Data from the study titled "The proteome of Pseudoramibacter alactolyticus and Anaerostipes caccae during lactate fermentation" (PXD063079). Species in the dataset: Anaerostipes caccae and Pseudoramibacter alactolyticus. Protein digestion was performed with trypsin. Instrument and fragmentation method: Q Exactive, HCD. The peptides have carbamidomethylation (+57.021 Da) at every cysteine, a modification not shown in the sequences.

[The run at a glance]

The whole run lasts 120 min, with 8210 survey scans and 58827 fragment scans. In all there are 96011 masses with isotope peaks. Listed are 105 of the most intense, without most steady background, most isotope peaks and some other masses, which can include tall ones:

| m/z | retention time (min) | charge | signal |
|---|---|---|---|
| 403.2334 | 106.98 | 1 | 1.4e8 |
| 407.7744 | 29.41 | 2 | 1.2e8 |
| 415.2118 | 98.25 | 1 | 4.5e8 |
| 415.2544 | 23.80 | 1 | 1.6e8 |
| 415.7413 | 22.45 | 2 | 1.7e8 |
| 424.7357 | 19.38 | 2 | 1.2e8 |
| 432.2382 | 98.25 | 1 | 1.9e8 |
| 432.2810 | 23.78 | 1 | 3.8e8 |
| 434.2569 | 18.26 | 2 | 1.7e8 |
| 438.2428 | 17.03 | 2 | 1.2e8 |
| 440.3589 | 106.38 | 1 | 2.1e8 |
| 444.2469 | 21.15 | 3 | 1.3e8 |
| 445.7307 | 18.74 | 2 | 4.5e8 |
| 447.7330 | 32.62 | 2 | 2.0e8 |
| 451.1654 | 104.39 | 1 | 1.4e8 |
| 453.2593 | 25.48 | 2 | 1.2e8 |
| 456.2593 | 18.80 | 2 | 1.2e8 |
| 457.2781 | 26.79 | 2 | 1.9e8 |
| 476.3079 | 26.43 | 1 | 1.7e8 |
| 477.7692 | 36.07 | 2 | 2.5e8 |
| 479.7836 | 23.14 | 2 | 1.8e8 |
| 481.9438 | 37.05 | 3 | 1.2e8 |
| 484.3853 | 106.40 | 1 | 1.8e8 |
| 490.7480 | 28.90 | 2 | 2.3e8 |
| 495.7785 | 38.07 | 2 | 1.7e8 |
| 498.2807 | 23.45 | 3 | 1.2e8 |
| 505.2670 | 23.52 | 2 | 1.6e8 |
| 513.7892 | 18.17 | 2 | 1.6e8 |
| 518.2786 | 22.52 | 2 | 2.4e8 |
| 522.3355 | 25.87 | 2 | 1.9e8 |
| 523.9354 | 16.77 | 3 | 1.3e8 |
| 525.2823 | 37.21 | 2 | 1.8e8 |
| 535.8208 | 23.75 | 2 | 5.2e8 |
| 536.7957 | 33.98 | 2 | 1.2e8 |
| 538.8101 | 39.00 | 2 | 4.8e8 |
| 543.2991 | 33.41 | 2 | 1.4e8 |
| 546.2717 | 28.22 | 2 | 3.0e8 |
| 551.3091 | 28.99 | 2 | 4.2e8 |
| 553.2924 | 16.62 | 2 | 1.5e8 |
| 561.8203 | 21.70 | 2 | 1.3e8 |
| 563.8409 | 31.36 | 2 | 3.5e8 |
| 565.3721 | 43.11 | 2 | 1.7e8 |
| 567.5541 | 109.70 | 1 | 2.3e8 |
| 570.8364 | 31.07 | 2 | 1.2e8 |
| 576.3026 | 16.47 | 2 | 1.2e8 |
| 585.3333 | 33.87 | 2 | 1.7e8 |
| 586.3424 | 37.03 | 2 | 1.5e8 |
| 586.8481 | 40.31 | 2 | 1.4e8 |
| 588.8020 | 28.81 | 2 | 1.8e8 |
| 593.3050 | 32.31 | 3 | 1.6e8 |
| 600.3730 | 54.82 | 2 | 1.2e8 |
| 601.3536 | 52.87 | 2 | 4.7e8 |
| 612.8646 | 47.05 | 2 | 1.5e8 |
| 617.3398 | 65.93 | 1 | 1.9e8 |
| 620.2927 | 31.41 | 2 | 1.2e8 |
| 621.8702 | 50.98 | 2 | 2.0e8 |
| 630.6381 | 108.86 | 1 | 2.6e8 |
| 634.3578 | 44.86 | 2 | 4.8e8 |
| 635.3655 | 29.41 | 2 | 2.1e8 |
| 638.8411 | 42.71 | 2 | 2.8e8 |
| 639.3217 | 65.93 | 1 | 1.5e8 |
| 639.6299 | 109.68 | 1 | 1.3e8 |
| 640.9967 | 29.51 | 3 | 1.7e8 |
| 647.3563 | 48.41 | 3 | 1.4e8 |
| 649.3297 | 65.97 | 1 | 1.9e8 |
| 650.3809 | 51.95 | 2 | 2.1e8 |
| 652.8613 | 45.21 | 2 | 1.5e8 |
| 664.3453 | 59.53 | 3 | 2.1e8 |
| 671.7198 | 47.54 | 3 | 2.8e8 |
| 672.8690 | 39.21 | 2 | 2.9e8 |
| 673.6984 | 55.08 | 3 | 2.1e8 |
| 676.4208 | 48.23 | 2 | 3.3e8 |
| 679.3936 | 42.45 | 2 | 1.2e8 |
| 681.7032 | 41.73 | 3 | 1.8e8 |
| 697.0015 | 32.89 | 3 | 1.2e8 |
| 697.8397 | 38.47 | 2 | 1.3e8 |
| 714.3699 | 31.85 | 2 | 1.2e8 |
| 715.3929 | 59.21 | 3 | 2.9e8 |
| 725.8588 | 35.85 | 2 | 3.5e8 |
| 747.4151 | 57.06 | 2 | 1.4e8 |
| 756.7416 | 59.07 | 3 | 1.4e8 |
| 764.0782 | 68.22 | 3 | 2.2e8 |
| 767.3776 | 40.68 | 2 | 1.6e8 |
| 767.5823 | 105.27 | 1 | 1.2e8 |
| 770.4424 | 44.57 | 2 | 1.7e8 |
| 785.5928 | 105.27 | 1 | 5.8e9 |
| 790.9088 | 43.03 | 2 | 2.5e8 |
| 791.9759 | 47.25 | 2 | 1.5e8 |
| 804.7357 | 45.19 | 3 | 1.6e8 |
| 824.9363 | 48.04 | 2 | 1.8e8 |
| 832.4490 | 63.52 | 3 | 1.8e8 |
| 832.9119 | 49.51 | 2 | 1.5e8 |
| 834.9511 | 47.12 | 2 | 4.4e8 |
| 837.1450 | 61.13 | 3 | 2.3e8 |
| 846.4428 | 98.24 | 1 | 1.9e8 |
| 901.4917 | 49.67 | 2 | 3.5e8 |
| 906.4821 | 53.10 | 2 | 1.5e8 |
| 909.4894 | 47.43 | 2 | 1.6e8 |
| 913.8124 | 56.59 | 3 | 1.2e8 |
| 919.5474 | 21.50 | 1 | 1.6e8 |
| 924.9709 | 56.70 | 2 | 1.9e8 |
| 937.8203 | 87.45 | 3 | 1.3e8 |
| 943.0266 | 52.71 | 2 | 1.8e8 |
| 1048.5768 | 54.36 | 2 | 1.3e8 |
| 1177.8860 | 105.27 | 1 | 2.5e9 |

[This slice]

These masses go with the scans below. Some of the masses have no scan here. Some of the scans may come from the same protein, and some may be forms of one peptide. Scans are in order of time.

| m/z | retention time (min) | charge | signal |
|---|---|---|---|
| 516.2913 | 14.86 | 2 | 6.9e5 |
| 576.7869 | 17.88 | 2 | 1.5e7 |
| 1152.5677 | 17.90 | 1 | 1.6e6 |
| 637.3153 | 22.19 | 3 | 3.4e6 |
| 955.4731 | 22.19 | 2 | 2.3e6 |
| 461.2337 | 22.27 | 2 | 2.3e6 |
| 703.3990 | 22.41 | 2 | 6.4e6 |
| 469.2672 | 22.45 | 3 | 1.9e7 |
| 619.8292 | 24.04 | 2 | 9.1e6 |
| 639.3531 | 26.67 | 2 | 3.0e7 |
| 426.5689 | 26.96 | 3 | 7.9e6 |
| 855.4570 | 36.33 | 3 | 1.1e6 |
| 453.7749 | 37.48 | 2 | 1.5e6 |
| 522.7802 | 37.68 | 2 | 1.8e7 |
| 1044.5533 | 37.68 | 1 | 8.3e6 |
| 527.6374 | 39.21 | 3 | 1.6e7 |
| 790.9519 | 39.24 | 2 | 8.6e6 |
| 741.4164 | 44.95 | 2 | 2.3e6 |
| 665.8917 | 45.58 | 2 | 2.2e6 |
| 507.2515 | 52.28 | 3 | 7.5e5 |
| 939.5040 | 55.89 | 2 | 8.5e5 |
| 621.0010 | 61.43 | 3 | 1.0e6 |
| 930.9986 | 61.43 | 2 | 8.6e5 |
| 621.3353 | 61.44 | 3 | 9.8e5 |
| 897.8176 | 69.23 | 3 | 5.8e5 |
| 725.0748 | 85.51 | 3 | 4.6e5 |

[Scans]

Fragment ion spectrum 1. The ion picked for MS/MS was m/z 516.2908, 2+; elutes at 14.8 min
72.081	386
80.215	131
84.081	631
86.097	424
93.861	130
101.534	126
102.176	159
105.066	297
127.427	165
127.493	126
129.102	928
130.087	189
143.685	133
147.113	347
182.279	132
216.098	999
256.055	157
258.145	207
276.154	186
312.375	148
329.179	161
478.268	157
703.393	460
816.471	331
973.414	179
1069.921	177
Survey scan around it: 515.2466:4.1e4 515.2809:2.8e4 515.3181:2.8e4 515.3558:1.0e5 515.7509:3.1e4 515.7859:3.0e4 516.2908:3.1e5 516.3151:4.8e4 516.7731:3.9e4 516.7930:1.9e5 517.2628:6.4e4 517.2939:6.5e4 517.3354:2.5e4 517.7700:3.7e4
Possible sequences:
1) SQIKEAVEK, 80%
Protein: Large ribosomal subunit protein uL23 (rplW, B0MGT9, Anaerostipes caccae), if the peptide is right
Ion assignments:
ion	m/z
immonium V	72.081
immonium K-NH3	84.081
immonium L/I	86.097
y1-H2O	129.102
y1-NH3	130.087
y1	147.113
b2	216.098
y2-H2O	258.145
y2	276.154
b3	329.179
y6	703.393
y7	816.471

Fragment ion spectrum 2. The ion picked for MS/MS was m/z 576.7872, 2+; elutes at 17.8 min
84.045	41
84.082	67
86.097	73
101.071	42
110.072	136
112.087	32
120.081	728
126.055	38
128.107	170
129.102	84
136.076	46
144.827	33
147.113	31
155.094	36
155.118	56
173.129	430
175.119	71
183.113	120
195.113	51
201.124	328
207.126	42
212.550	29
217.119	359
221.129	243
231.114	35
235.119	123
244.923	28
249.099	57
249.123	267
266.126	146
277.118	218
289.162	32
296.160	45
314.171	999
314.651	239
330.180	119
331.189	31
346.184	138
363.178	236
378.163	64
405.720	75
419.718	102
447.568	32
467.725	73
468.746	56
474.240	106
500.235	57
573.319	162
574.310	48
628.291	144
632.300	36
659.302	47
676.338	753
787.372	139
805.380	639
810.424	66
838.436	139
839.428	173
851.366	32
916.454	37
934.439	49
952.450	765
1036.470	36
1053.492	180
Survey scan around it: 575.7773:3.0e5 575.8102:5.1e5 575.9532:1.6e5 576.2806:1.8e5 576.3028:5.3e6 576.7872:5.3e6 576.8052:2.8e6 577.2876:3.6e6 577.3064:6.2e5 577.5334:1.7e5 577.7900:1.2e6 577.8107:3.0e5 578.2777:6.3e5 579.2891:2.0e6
Possible sequences:
1) VTFETTQGNR, 99%
Protein: Cold-shock DNA-binding domain protein (ANACAC_02047, B0MEQ0, Anaerostipes caccae)
Ion assignments:
ion	m/z
immonium E-H2O	84.045
immonium Q	101.071
immonium R-NH3	112.087
immonium F	120.081
a2	173.129
y1	175.119
b2-H2O	183.113
b2	201.124
int(TF-CO)	221.129
int(TF-H2O)	231.114
int(TF)	249.123
int(FE)	277.118
y2	289.162
b3-H2O	330.180
y3	346.184
y8-H2O++	467.725
y4	474.240
y6	676.338
y7-H2O	787.372
y7	805.380
y8-H2O	934.439
y8	952.450
y9-NH3	1036.470
y9	1053.492

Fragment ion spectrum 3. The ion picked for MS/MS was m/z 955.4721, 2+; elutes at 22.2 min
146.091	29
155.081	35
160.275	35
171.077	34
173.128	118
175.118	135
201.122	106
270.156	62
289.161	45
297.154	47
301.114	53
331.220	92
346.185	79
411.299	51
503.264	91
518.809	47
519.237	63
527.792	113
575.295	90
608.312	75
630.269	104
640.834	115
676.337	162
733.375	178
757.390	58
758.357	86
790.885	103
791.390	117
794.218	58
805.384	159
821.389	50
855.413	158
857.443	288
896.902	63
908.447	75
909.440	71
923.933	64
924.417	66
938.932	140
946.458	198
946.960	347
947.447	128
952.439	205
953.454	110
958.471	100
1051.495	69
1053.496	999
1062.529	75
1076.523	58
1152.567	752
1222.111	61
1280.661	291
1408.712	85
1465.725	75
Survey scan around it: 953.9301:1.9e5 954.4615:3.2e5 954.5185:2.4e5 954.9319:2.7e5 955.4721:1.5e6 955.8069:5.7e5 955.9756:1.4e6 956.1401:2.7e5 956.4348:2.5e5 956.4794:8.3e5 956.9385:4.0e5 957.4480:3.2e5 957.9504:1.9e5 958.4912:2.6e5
Against scan 2, the neutral mass is about 757.37 Da heavier. Recurring here: scan 2's y1, y2, y3, y6, y7, y8 and y9.
Possible sequences:
1) SLEDGQKVTFETTQGNR, 99%
Protein: Cold-shock DNA-binding domain protein (ANACAC_02047, B0MEQ0, Anaerostipes caccae)
Ion assignments:
ion	m/z
a2	173.128
y1	175.118
b2	201.122
y2	289.161
int(DGQ)	301.114
y3	346.185
y5	575.295
b6	630.269
y11++	640.834
y6	676.337
y13++	733.375
b7	758.357
y14++	790.885
y14++ isotope	791.390
y7	805.384
y15++	855.413
b8	857.443
parent-H2O++	946.458
parent-NH3++	946.960
y8	952.439
b9	958.471
y9	1053.496
y10	1152.567
y11	1280.661
y12	1408.712
y13	1465.725

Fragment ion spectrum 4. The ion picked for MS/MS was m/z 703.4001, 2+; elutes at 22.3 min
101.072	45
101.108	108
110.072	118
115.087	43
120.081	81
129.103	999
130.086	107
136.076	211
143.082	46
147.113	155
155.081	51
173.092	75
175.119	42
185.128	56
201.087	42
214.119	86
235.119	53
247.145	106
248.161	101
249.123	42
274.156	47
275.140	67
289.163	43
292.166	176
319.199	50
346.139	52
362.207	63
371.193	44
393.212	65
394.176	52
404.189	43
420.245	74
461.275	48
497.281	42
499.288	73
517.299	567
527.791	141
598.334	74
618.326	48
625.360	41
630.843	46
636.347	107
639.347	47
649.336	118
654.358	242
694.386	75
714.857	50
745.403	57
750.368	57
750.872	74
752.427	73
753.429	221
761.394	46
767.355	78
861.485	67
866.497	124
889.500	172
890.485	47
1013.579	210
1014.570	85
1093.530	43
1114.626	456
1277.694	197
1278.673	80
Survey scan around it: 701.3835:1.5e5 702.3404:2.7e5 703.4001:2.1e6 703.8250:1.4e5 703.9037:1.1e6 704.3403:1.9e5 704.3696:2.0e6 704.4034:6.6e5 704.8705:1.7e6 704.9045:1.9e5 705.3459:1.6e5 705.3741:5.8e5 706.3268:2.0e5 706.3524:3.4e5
Possible sequences:
1) KYTFLVHPTATK, 99%
Protein: Large ribosomal subunit protein uL23 (rplW, B0MGT9, Anaerostipes caccae)
Ion assignments:
ion	m/z
a1	101.108
immonium H	110.072
immonium F	120.081
y1-H2O	129.103
y1-NH3	130.086
immonium Y	136.076
y1	147.113
int(TA-H2O)	155.081
int(TA)	173.092
int(HP)	235.119
y2	248.161
int(TF)	249.123
b2-H2O	274.156
b2-NH3	275.140
b2	292.166
y3	319.199
int(TFL)	362.207
int(PTAT)	371.193
b3	393.212
y4	420.245
int(TFLV)	461.275
y5-H2O	499.288
y5	517.299
y11-NH3++	630.843
b5-NH3	636.347
y11++	639.347
y6	654.358
parent-H2O++	694.386
b6	752.427
y7	753.429
b7	889.500
y9	1013.579
y10	1114.626
y11	1277.694

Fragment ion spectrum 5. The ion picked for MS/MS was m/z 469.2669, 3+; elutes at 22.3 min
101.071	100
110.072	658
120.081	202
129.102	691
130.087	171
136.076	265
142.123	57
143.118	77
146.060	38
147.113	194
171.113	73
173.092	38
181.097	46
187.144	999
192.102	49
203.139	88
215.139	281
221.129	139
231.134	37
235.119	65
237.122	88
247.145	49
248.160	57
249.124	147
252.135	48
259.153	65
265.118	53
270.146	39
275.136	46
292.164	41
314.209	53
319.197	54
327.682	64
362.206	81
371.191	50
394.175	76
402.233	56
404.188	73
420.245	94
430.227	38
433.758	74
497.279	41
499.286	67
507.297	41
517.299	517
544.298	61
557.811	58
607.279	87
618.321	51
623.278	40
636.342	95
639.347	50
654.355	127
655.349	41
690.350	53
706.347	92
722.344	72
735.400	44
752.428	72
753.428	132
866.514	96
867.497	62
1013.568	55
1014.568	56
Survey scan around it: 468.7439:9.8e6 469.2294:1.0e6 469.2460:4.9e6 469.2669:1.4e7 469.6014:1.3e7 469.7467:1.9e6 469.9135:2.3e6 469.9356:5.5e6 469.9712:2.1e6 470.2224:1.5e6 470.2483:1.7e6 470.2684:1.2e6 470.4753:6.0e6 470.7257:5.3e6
The same neutral mass as scan 4, at another charge and at about the same time. Shared peaks include that scan's y2, y3, y4, y5, y6, y7, y9 and y11++.
Possible sequences:
1) KYTFLVHPTATK, 99%
Protein: Large ribosomal subunit protein uL23 (rplW, B0MGT9, Anaerostipes caccae)
Ion assignments:
ion	m/z
immonium H	110.072
immonium F	120.081
y1-H2O	129.102
y1-NH3	130.087
immonium Y	136.076
y1	147.113
int(TA)	173.092
int(TF-CO)	221.129
y2-NH3	231.134
int(HP)	235.119
int(YT-CO)	237.122
y2	248.160
int(TF)	249.124
int(PTA-H2O)	252.135
y5++	259.153
int(YT)	265.118
int(PTA)	270.146
b2-NH3	275.136
b2	292.164
y3	319.197
y6++	327.682
int(TFL)	362.206
int(PTAT)	371.191
y4-H2O	402.233
y4	420.245
y8++	433.758
y5-H2O	499.286
y9++	507.297
y5	517.299
b9++	544.298
y10++	557.811
b5-NH3	636.342
y11++	639.347
y6	654.355
b6-NH3	735.400
b6	752.428
y7	753.428
y8	866.514
y9	1013.568
y9 isotope	1014.568

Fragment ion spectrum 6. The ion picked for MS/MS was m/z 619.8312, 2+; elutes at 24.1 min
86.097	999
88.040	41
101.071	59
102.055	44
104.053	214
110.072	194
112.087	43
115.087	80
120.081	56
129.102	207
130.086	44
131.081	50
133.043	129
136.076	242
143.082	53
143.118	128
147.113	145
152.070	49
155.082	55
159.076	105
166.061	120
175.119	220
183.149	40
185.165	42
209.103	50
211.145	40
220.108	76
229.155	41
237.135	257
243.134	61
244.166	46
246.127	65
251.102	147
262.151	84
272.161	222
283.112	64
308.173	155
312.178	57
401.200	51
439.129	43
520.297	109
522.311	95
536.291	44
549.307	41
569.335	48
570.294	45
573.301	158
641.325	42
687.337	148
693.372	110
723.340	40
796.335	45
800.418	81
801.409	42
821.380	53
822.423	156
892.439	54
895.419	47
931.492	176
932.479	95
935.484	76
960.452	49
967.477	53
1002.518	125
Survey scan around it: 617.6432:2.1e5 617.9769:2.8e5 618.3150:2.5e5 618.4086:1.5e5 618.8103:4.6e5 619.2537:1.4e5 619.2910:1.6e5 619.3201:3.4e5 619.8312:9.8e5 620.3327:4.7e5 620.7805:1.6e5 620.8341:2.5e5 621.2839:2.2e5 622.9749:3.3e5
Possible sequences:
1) VHAPVADTLMGK, 70%
Protein: Acetolactate synthase (ilvB, B0MCE4, Anaerostipes caccae), if the peptide is right
Ion assignments:
ion	m/z
immonium L/I	86.097
immonium D	88.040
immonium M	104.053
immonium H	110.072
y1-H2O	129.102
y1-NH3	130.086
y1	147.113
b2	237.135
b3	308.173
int(ADTL)	401.200
y5	549.307
y11++	570.294
y9	931.492

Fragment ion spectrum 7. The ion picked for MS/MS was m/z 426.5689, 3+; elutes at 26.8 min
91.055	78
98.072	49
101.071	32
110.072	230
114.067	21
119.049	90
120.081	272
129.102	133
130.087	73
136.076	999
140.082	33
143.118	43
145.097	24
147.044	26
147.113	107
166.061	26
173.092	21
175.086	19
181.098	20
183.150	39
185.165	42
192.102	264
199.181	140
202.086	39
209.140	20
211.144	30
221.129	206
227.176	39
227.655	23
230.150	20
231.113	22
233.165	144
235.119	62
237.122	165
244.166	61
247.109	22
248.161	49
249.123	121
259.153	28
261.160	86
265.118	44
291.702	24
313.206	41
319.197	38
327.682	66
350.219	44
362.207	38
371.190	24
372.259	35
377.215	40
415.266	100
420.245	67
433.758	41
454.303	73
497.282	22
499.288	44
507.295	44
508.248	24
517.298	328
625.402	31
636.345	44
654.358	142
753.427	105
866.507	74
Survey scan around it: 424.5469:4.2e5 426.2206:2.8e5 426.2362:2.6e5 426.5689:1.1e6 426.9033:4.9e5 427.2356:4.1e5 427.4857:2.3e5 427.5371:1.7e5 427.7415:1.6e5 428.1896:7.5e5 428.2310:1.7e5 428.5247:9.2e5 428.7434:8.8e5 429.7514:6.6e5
Compared with scan 5, the neutral mass is about 128.09 Da lighter. The peaks in common include that scan's y5, y5++, y6, y6++, y7, y8, y8++ and y9++.
Possible sequences:
1) YTFLVHPTATK, 99%
Protein: Large ribosomal subunit protein uL23 (rplW, B0MGT9, Anaerostipes caccae)
Ion assignments:
ion	m/z
immonium H	110.072
immonium F	120.081
y1-H2O	129.102
y1-NH3	130.087
immonium Y	136.076
int(TA-CO)	145.097
y1	147.113
int(TA)	173.092
int(TF-CO)	221.129
y2-H2O	230.150
int(TF-H2O)	231.113
int(FL-CO)	233.165
int(HP)	235.119
a2	237.122
b2-H2O	247.109
y2	248.161
int(TF)	249.123
y5++	259.153
int(FL)	261.160
b2	265.118
y3	319.197
y6++	327.682
int(LVH)	350.219
int(TFL)	362.207
int(PTAT)	371.190
y7++	377.215
y4	420.245
y8++	433.758
y5-H2O	499.288
y9++	507.295
y5	517.298
y6-H2O	636.345
y6	654.358
y7	753.427
y8	866.507

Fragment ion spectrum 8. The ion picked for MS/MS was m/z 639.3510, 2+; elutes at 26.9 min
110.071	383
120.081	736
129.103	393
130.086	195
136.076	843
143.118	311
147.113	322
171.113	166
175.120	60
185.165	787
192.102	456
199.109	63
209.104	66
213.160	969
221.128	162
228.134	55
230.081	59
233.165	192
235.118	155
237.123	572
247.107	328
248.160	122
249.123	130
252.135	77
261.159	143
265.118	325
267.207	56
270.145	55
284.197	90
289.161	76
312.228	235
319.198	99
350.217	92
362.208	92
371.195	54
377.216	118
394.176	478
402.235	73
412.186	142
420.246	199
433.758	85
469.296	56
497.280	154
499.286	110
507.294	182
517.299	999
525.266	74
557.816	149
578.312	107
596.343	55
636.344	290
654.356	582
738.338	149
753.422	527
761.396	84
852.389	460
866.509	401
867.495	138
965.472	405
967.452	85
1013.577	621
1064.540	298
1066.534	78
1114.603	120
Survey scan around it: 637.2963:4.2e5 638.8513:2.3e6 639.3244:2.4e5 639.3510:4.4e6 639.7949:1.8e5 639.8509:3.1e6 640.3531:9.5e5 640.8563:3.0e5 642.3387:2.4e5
Same neutral mass as scan 7, at another charge and at about the same time. The peaks in common include that scan's y4, y5, y6, y7, y7++, y8, y8++ and y9++.
Possible sequences:
1) YTFLVHPTATK, 99%
Protein: Large ribosomal subunit protein uL23 (rplW, B0MGT9, Anaerostipes caccae)
Ion assignments:
ion	m/z
immonium H	110.071
immonium F	120.081
y1-H2O	129.103
y1-NH3	130.086
immonium Y	136.076
y1	147.113
int(PT-CO)	171.113
int(PT)	199.109
int(TF-CO)	221.128
int(FL-CO)	233.165
int(HP)	235.118
a2	237.123
b2-H2O	247.107
y2	248.160
int(TF)	249.123
int(PTA-H2O)	252.135
int(FL)	261.159
b2	265.118
int(PTA)	270.145
y3	319.198
int(LVH)	350.217
int(TFL)	362.208
int(PTAT)	371.195
y7++	377.216
b3-H2O	394.176
y4-H2O	402.235
b3	412.186
y4	420.246
y8++	433.758
y5-H2O	499.286
y9++	507.294
y5	517.299
b4	525.266
y10++	557.816
y6-H2O	636.344
y6	654.356
y7	753.422
b6	761.396
y8	866.509
y9	1013.577
Likely co-fragmented peptide: VLVINCGSSSLK, 2+, precursor 638.85. Ions: b2 213.160, b3 312.228, y6 578.312, y8 852.389, y9 965.472, y10 1064.540

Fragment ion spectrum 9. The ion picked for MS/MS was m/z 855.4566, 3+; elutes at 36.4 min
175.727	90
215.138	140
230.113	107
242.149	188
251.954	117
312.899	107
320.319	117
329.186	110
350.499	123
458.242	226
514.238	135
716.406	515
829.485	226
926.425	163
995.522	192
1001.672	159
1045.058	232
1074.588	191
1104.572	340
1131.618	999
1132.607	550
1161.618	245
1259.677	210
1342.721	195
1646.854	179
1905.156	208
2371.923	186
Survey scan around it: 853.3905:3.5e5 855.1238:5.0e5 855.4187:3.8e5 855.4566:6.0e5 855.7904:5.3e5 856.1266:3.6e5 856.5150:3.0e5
Possible sequences:
1) AAVSFVTNKGEVTQGGSTITQQLAR picked at isotope +1, 85%
Protein: Penicillin-binding protein 1A (ANACAC_02577, B0MG67, Anaerostipes caccae)
Ion assignments:
ion	m/z
int(TI)	215.138
int(TQ)	230.113
b3	242.149
b4	329.186
b5-H2O	458.242
y6	716.406
y7	829.485
y10	1074.588
b11	1104.572
y11	1131.618
y22++	1161.618
y12	1259.677
y13-H2O	1342.721

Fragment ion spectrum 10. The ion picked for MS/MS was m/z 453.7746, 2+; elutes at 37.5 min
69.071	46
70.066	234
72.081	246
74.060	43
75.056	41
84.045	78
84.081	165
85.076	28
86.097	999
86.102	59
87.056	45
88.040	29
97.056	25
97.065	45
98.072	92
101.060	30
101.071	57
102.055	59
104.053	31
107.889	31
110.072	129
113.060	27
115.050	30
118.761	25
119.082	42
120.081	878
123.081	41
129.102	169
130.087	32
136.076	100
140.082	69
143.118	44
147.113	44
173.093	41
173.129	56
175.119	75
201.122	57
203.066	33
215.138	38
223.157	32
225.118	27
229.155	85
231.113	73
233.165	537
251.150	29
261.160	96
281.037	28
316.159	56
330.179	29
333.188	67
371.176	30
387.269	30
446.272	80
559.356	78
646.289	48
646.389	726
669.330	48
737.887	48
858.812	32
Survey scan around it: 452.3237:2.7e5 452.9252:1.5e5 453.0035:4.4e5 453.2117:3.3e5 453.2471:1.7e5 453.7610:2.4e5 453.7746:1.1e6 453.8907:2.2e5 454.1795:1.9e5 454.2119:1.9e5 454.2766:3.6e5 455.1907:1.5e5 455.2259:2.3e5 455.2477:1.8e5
Possible sequences:
1) FISLLTGR, 98%
Protein: Uncharacterized protein (ANACAC_03447, B0MIJ2, Anaerostipes caccae)
Ion assignments:
ion	m/z
immonium T	74.060
immonium L/I	86.097
immonium F	120.081
int(IS-CO)	173.129
y1	175.119
int(IS)	201.122
int(LT)	215.138
a2	233.165
b2	261.160
y3-NH3	316.159
b3-H2O	330.179
y3	333.188
y4	446.272
y5	559.356
y6	646.389

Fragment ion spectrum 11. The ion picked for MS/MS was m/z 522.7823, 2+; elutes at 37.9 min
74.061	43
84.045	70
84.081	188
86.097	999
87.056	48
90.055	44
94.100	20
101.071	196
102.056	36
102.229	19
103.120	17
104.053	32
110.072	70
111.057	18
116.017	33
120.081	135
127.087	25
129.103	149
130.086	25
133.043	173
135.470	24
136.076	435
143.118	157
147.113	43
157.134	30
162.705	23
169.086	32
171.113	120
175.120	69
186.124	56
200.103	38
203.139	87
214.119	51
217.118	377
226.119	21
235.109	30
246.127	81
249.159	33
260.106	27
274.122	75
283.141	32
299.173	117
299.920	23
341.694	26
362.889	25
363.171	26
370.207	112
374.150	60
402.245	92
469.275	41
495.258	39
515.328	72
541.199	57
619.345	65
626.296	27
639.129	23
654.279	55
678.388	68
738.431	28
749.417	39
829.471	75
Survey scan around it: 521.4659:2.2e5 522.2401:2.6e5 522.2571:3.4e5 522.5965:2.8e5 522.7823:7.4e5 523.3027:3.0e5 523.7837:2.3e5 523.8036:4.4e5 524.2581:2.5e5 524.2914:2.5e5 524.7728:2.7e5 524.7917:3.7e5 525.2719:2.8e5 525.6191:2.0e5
Possible sequences:
1) GLQAVNVCLA, 99%
Protein: Cold-shock DNA-binding domain protein (ANACAC_02047, B0MEQ0, Anaerostipes caccae)
Ion assignments:
ion	m/z
immonium Q-NH3	84.045
immonium L/I	86.097
immonium N	87.056
y1	90.055
immonium Q	101.071
immonium C(cam)	133.043
a2	143.118
b2	171.113
y2	203.139
b3	299.173
y3	363.171
b4	370.207
int(NVC)	374.150
b5	469.275

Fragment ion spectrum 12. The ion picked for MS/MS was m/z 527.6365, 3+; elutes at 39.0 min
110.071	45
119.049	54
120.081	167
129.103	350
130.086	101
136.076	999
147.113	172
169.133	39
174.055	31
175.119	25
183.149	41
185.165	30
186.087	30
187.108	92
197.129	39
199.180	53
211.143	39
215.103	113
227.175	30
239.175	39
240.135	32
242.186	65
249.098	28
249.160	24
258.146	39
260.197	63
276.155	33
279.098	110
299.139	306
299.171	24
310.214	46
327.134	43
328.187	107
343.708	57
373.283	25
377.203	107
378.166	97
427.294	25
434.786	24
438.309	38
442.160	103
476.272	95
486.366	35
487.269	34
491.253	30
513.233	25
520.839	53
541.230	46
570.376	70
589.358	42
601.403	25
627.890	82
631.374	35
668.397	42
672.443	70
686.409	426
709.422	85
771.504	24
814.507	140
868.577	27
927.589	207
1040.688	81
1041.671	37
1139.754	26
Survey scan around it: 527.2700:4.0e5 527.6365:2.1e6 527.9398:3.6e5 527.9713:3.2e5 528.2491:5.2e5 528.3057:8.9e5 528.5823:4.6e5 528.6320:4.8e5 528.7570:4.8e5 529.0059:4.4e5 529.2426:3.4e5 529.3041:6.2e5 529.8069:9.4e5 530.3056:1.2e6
Possible sequences:
1) YYDVILKPIVTEK, 99%
Protein: Large ribosomal subunit protein uL23 (rplW, B0MGT9, Anaerostipes caccae)
Ion assignments:
ion	m/z
y1-H2O	129.103
y1-NH3	130.086
immonium Y	136.076
y1	147.113
int(PI-CO)	183.149
int(DV-CO)	187.108
int(IL-CO)	199.180
int(PI)	211.143
int(DV)	215.103
int(IL)	227.175
int(LK)	242.186
y2-H2O	258.146
y2	276.155
int(YD)	279.098
a2	299.139
int(PIV)	310.214
b2	327.134
int(DVI)	328.187
y6++	343.708
y3	377.203
int(YDV)	378.166
int(KPIV)	438.309
b3	442.160
y4	476.272
int(YDVI)	491.253
a4	513.233
y9++	520.839
b4	541.230
y10++	570.376
y5	589.358
y11++	627.890
y6-H2O	668.397
y6	686.409
y12++	709.422
y7	814.507
y8	927.589
y9	1040.688
y10	1139.754

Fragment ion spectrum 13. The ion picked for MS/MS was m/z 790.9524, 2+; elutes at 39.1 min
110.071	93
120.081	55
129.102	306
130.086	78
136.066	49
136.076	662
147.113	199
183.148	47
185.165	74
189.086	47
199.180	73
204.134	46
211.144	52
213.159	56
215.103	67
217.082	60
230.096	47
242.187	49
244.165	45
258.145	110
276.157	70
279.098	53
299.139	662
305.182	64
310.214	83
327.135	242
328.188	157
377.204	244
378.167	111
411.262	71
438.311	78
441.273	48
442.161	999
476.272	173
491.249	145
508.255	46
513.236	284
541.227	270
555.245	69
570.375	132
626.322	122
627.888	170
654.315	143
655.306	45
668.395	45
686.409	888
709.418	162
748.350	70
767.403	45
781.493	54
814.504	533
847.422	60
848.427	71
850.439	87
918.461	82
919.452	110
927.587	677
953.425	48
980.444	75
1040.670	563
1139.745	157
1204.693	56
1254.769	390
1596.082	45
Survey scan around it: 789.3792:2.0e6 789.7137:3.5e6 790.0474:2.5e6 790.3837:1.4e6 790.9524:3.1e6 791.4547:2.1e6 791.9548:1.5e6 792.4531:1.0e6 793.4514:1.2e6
The same neutral mass as scan 12, at another charge and at about the same time. Shared peaks include that scan's y6, y7, y8, y9, y10, y10++, y11++ and y12++.
Possible sequences:
1) YYDVILKPIVTEK, 99%
Protein: Large ribosomal subunit protein uL23 (rplW, B0MGT9, Anaerostipes caccae)
Ion assignments:
ion	m/z
y1-H2O	129.102
y1-NH3	130.086
immonium Y	136.076
y1	147.113
int(PI-CO)	183.148
int(VI-CO)	185.165
int(PI)	211.144
int(VI)	213.159
int(DV)	215.103
int(LK)	242.187
y2-H2O	258.145
y2	276.157
int(YD)	279.098
a2	299.139
int(PIV)	310.214
b2	327.135
int(DVI)	328.188
y3	377.204
int(YDV)	378.167
int(PIVT)	411.262
int(KPIV)	438.311
int(DVIL)	441.273
b3	442.161
y4	476.272
int(YDVI)	491.249
a4	513.236
b4	541.227
y10++	570.375
a5	626.322
y11++	627.888
b5	654.315
y6-H2O	668.395
y6	686.409
y12++	709.418
b6	767.403
y7	814.504
y8	927.587
y9	1040.670
y10	1139.745
b10	1204.693
y11	1254.769

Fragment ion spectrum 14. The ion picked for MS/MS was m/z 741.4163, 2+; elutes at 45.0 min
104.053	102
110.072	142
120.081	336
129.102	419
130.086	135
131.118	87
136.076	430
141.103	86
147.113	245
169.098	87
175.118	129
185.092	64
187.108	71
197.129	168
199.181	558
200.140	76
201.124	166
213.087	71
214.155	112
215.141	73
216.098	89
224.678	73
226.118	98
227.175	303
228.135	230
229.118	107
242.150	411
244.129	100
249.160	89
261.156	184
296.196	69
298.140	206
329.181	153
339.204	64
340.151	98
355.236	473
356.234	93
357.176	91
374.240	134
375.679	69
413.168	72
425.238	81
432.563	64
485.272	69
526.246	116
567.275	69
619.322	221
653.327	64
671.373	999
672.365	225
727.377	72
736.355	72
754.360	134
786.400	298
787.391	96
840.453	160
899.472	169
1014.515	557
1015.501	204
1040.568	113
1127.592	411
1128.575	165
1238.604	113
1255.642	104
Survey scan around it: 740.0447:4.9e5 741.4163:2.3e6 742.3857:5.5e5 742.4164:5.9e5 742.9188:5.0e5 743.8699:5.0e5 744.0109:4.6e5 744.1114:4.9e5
Possible sequences:
1) ILQIDIDPAEINK, 99%
Protein: Acetolactate synthase (ilvB, B0MCE4, Anaerostipes caccae)
Ion assignments:
ion	m/z
y1-H2O	129.102
y1-NH3	130.086
int(PA-CO)	141.103
y1	147.113
int(PA)	169.098
int(DP-CO)	185.092
a2	199.181
int(IN-CO)	200.140
int(ID-CO)	201.124
int(DP)	213.087
int(LQ-CO)	214.155
b2	227.175
int(IN)	228.135
int(ID)	229.118
int(LQ)	242.150
y2-NH3	244.129
y2	261.156
int(PAE)	298.140
b3	355.236
int(QID)	357.176
y3	374.240
int(DPAE)	413.168
y4-H2O	485.272
y11-H2O++	619.322
y6	671.373
y7	786.400
y8	899.472
y9	1014.515
y10	1127.592
y11	1255.642

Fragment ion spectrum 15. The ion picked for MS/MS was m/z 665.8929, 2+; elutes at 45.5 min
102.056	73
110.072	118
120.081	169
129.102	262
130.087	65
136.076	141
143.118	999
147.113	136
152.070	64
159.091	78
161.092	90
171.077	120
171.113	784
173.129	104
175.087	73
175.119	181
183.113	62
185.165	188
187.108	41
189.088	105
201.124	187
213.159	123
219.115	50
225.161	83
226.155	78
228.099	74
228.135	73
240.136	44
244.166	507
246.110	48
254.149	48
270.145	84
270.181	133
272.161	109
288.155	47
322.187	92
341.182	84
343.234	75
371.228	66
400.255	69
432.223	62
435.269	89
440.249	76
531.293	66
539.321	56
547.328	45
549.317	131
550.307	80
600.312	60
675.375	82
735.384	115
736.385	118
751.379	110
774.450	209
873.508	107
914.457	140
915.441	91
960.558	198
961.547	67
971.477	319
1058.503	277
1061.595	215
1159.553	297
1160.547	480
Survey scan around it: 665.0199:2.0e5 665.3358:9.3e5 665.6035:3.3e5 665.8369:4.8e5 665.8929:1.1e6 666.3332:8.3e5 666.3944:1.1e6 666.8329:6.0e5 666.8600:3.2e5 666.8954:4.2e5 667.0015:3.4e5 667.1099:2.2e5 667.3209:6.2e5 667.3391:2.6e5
Possible sequences:
1) GLVTSVVQFGVPK, 99%
Protein: Cell envelope-like function transcriptional attenuator common domain protein (ANACAC_01416, B0MCX4, Anaerostipes caccae)
Ion assignments:
ion	m/z
immonium F	120.081
y1-H2O	129.102
y1-NH3	130.087
a2	143.118
y1	147.113
int(TS-CO)	161.092
int(TS-H2O)	171.077
b2	171.113
int(VT-CO)	173.129
int(VT-H2O)	183.113
int(LV-CO)	185.165
int(SV)	187.108
int(TS)	189.088
int(VT)	201.124
int(LV)	213.159
y2-H2O	226.155
int(VQ)	228.135
y2	244.166
int(GVP)	254.149
int(VTS-H2O)	270.145
b3	270.181
int(VTS)	288.155
y3	343.234
b4	371.228
y4	400.255
int(VQFG)	432.223
b5-H2O	440.249
b6-H2O	539.321
y5	547.328
y6	675.375
y7	774.450
y8	873.508
y9	960.558
y10	1061.595

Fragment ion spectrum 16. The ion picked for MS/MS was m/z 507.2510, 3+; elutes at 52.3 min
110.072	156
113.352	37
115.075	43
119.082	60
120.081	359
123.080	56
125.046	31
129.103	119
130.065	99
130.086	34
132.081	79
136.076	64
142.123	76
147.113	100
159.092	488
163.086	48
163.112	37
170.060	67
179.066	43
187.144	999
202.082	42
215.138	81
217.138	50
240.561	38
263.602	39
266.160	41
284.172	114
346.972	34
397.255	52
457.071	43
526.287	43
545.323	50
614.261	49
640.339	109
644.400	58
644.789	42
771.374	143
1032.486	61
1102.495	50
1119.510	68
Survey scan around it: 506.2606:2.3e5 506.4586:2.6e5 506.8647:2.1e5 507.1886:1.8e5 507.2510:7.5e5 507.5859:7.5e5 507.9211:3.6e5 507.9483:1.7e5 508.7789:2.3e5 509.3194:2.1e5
Possible sequences:
1) TIWSNFMNELHK, 99%
Protein: Penicillin-binding protein 1A (ANACAC_02577, B0MG67, Anaerostipes caccae)
Ion assignments:
ion	m/z
immonium H	110.072
immonium F	120.081
y1-H2O	129.103
y1-NH3	130.086
y1	147.113
immonium W	159.092
a2	187.144
int(SN)	202.082
b2	215.138
y2-H2O	266.160
y2	284.172
y3	397.255
y5	640.339
y10-NH3++	644.789
y6	771.374
y8	1032.486
y9-NH3	1102.495
y9	1119.510

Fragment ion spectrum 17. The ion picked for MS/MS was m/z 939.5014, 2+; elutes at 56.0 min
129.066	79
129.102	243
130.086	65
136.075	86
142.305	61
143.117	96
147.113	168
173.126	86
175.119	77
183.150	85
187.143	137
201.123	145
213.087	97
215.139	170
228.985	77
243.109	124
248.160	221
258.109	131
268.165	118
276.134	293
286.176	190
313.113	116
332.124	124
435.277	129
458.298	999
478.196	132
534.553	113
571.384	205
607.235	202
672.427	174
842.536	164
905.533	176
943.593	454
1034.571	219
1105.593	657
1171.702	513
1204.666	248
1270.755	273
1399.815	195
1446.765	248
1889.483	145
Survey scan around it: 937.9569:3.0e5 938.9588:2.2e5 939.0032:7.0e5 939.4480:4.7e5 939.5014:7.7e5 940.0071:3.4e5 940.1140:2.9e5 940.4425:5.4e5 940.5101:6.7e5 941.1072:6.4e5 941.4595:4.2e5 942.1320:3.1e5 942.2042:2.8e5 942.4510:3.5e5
Possible sequences:
1) DSFQEVDITGITLPITK picked at isotope +1, 99%
Protein: Acetolactate synthase (ilvB, B0MCE4, Anaerostipes caccae)
Ion assignments:
ion	m/z
y1-H2O	129.102
y1-NH3	130.086
y1	147.113
int(IT-CO)	187.143
int(IT)	215.139
y2	248.160
int(QE)	258.109
int(FQ)	276.134
b3-H2O	332.124
y4	458.298
b4	478.196
y5	571.384
b5	607.235
y6	672.427
y8	842.536
y9	943.593
y11	1171.702
y12	1270.755
y13	1399.815

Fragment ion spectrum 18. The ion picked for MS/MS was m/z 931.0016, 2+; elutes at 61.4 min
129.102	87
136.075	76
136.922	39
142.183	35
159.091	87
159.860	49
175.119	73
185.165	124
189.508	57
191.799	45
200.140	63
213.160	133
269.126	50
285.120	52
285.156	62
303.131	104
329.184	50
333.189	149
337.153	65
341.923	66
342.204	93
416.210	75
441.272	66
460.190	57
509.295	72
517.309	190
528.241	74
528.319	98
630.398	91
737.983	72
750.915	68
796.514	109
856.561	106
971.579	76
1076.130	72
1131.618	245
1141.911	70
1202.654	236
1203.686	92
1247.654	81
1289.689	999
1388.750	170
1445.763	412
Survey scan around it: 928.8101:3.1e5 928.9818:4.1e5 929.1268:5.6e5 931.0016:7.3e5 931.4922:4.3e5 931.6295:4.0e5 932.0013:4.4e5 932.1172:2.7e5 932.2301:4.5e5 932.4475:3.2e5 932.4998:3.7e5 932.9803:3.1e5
Possible sequences:
1) TSNLGVSACDLLIAIGTR, 99%
Protein: Acetolactate synthase (ilvB, B0MCE4, Anaerostipes caccae)
Ion assignments:
ion	m/z
y1	175.119
b3-H2O	285.120
int(NLG)	285.156
b3	303.131
y3	333.189
int(DLL)	342.204
b4	416.210
y5	517.309
y6	630.398
y8	856.561
y9	971.579
y10	1131.618
y11	1202.654
y12	1289.689
y13	1388.750
y14	1445.763

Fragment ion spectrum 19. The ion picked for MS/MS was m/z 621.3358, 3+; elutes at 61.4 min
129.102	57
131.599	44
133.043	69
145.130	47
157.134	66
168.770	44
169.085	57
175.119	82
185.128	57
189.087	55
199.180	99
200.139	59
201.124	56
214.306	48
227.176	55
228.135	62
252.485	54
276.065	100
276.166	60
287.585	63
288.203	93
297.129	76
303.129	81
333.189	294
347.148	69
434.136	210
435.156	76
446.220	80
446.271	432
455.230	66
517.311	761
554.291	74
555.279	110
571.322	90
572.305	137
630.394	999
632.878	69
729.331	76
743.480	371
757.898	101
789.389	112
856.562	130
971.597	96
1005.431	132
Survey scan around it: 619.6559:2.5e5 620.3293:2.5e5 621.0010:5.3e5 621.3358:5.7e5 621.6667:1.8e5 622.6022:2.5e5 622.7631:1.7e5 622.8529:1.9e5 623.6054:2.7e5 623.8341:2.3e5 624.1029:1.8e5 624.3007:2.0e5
Possible sequences:
1) TSNLGVSACDLLIAIGTR picked at isotope +1, 99%
Protein: Acetolactate synthase (ilvB, B0MCE4, Anaerostipes caccae)
Ion assignments:
ion	m/z
immonium C(cam)	133.043
int(IA-CO)	157.134
y1	175.119
int(IA)	185.128
b2	189.087
int(LL-CO)	199.180
int(NL-CO)	200.139
int(LL)	227.176
int(NL)	228.135
int(CD)	276.065
y2	276.166
b3	303.129
y3	333.189
int(SACD)	434.136
y4	446.271
b5-H2O	455.230
y5	517.311
b6-H2O	554.291
b6-NH3	555.279
b6	572.305
y6	630.394
y7	743.480
y8	856.562
y9	971.597
b10	1005.431

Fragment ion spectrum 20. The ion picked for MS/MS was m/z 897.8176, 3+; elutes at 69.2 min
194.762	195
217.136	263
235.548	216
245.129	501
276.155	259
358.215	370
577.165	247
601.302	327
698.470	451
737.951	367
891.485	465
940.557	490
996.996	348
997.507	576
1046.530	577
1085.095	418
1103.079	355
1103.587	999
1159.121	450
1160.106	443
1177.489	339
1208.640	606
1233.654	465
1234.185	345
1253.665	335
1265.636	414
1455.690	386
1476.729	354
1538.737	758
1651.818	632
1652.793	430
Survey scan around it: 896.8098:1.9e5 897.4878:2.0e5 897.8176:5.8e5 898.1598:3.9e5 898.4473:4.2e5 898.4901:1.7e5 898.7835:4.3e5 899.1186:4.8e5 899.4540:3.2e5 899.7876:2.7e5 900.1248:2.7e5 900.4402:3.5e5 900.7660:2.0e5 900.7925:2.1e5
Possible sequences:
1) KPFILVGGGAVLSDASEELREFVEK picked at isotope +1, 30%
Protein: Acetolactate synthase (ilvB, B0MCE4, Anaerostipes caccae), if the peptide is right
Ion assignments:
ion	m/z
y2	276.155
int(PFI)	358.215
b6	698.470
parent-H2O+++	891.485
b10	940.557
y19++	996.996
y20++	1046.530
b21++	1085.095
y21++	1103.079
y21++ isotope	1103.587
y10	1265.636
y13	1538.737
y14	1651.818

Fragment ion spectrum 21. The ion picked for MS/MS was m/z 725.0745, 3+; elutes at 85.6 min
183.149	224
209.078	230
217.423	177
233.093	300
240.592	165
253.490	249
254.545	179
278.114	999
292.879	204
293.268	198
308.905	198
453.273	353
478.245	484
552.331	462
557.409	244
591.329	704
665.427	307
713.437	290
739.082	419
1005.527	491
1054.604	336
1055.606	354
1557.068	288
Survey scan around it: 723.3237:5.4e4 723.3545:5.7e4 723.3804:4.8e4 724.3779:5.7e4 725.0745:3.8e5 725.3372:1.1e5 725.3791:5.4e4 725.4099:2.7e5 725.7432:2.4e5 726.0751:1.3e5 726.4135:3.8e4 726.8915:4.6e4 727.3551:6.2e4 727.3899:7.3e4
Possible sequences:
1) YNIPIIEVIINNSVLGM(ox)VR, 90%
Protein: Acetolactate synthase (ilvB, B0MCE4, Anaerostipes caccae)
Ion assignments:
ion	m/z
b2	278.114
int(PIIE)	453.273
y4	478.245
y5	591.329
int(PIIEVI)	665.427
y7-CH4SO	713.437
y10-CH4SO	1054.604
y10-CH4SO isotope	1055.606

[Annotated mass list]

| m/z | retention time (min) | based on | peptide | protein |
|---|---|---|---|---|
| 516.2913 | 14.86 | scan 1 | SQIKEAVEK (uncertain) | rplW, if the peptide is right |
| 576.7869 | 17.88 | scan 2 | VTFETTQGNR | Cold-shock DNA-binding domain protein (B0MEQ0) |
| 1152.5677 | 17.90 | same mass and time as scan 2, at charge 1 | VTFETTQGNR | Cold-shock DNA-binding domain protein (B0MEQ0) |
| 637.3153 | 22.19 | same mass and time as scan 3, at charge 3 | SLEDGQKVTFETTQGNR | Cold-shock DNA-binding domain protein (B0MEQ0) |
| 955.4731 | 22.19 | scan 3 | SLEDGQKVTFETTQGNR | Cold-shock DNA-binding domain protein (B0MEQ0) |
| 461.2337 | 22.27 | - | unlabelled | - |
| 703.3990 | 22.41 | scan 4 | KYTFLVHPTATK | rplW |
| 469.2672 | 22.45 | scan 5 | KYTFLVHPTATK | rplW |
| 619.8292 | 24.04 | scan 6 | VHAPVADTLMGK (uncertain) | ilvB, if the peptide is right |
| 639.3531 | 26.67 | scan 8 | YTFLVHPTATK | rplW |
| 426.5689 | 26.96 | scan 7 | YTFLVHPTATK | rplW |
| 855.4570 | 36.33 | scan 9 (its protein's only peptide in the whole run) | AAVSFVTNKGEVTQGGSTITQQLAR picked at isotope +1 | Penicillin-binding protein 1A (B0MG67) (rests on one peptide) |
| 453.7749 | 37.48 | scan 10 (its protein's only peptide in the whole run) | FISLLTGR | Uncharacterized protein (B0MIJ2) (rests on one peptide) |
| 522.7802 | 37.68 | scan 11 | GLQAVNVCLA | Cold-shock DNA-binding domain protein (B0MEQ0) |
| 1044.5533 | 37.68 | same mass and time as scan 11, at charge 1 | GLQAVNVCLA | Cold-shock DNA-binding domain protein (B0MEQ0) |
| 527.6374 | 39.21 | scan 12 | YYDVILKPIVTEK | rplW |
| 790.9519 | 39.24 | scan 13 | YYDVILKPIVTEK | rplW |
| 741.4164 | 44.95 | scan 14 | ILQIDIDPAEINK | ilvB |
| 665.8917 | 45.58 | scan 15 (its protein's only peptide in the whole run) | GLVTSVVQFGVPK | Cell envelope-like function transcriptional attenuator common domain protein (B0MCX4) (rests on one peptide) |
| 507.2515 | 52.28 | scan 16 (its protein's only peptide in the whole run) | TIWSNFMNELHK | Penicillin-binding protein 1A (B0MG67) (rests on one peptide) |
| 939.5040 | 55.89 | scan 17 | DSFQEVDITGITLPITK picked at isotope +1 | ilvB |
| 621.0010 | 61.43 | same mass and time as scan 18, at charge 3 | TSNLGVSACDLLIAIGTR | ilvB |
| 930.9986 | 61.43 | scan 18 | TSNLGVSACDLLIAIGTR | ilvB |
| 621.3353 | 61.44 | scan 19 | TSNLGVSACDLLIAIGTR picked at isotope +1 | ilvB |
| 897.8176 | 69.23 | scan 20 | KPFILVGGGAVLSDASEELREFVEK picked at isotope +1 (only a guess) | ilvB, if the peptide is right |
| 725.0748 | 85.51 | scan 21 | YNIPIIEVIINNSVLGM(ox)VR | ilvB |

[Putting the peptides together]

- Scans 2, 3 and 11: 3 peptides of Cold-shock DNA-binding domain protein (ANACAC_02047, B0MEQ0, Anaerostipes caccae). These scans cover residues 65-91 of its 91 residues.
- Scans 4, 5, 7, 8, 12 and 13: 3 peptides of Large ribosomal subunit protein uL23 (rplW, B0MGT9, Anaerostipes caccae). These scans cover residues 6-18 and 27-38 of its 99 residues. Scan 1 may belong here too.
- Scans 9 and 16: 2 peptides of Penicillin-binding protein 1A (ANACAC_02577, B0MG67, Anaerostipes caccae). These scans cover residues 132-156 and 649-660 of its 741 residues.
- Scans 14, 17, 18, 19 and 21: 4 peptides of Acetolactate synthase (ilvB, B0MCE4, Anaerostipes caccae). These scans cover residues 112-128, 262-279, 297-309 and 452-470 of its 562 residues. Scans 6 and 20 may belong here too.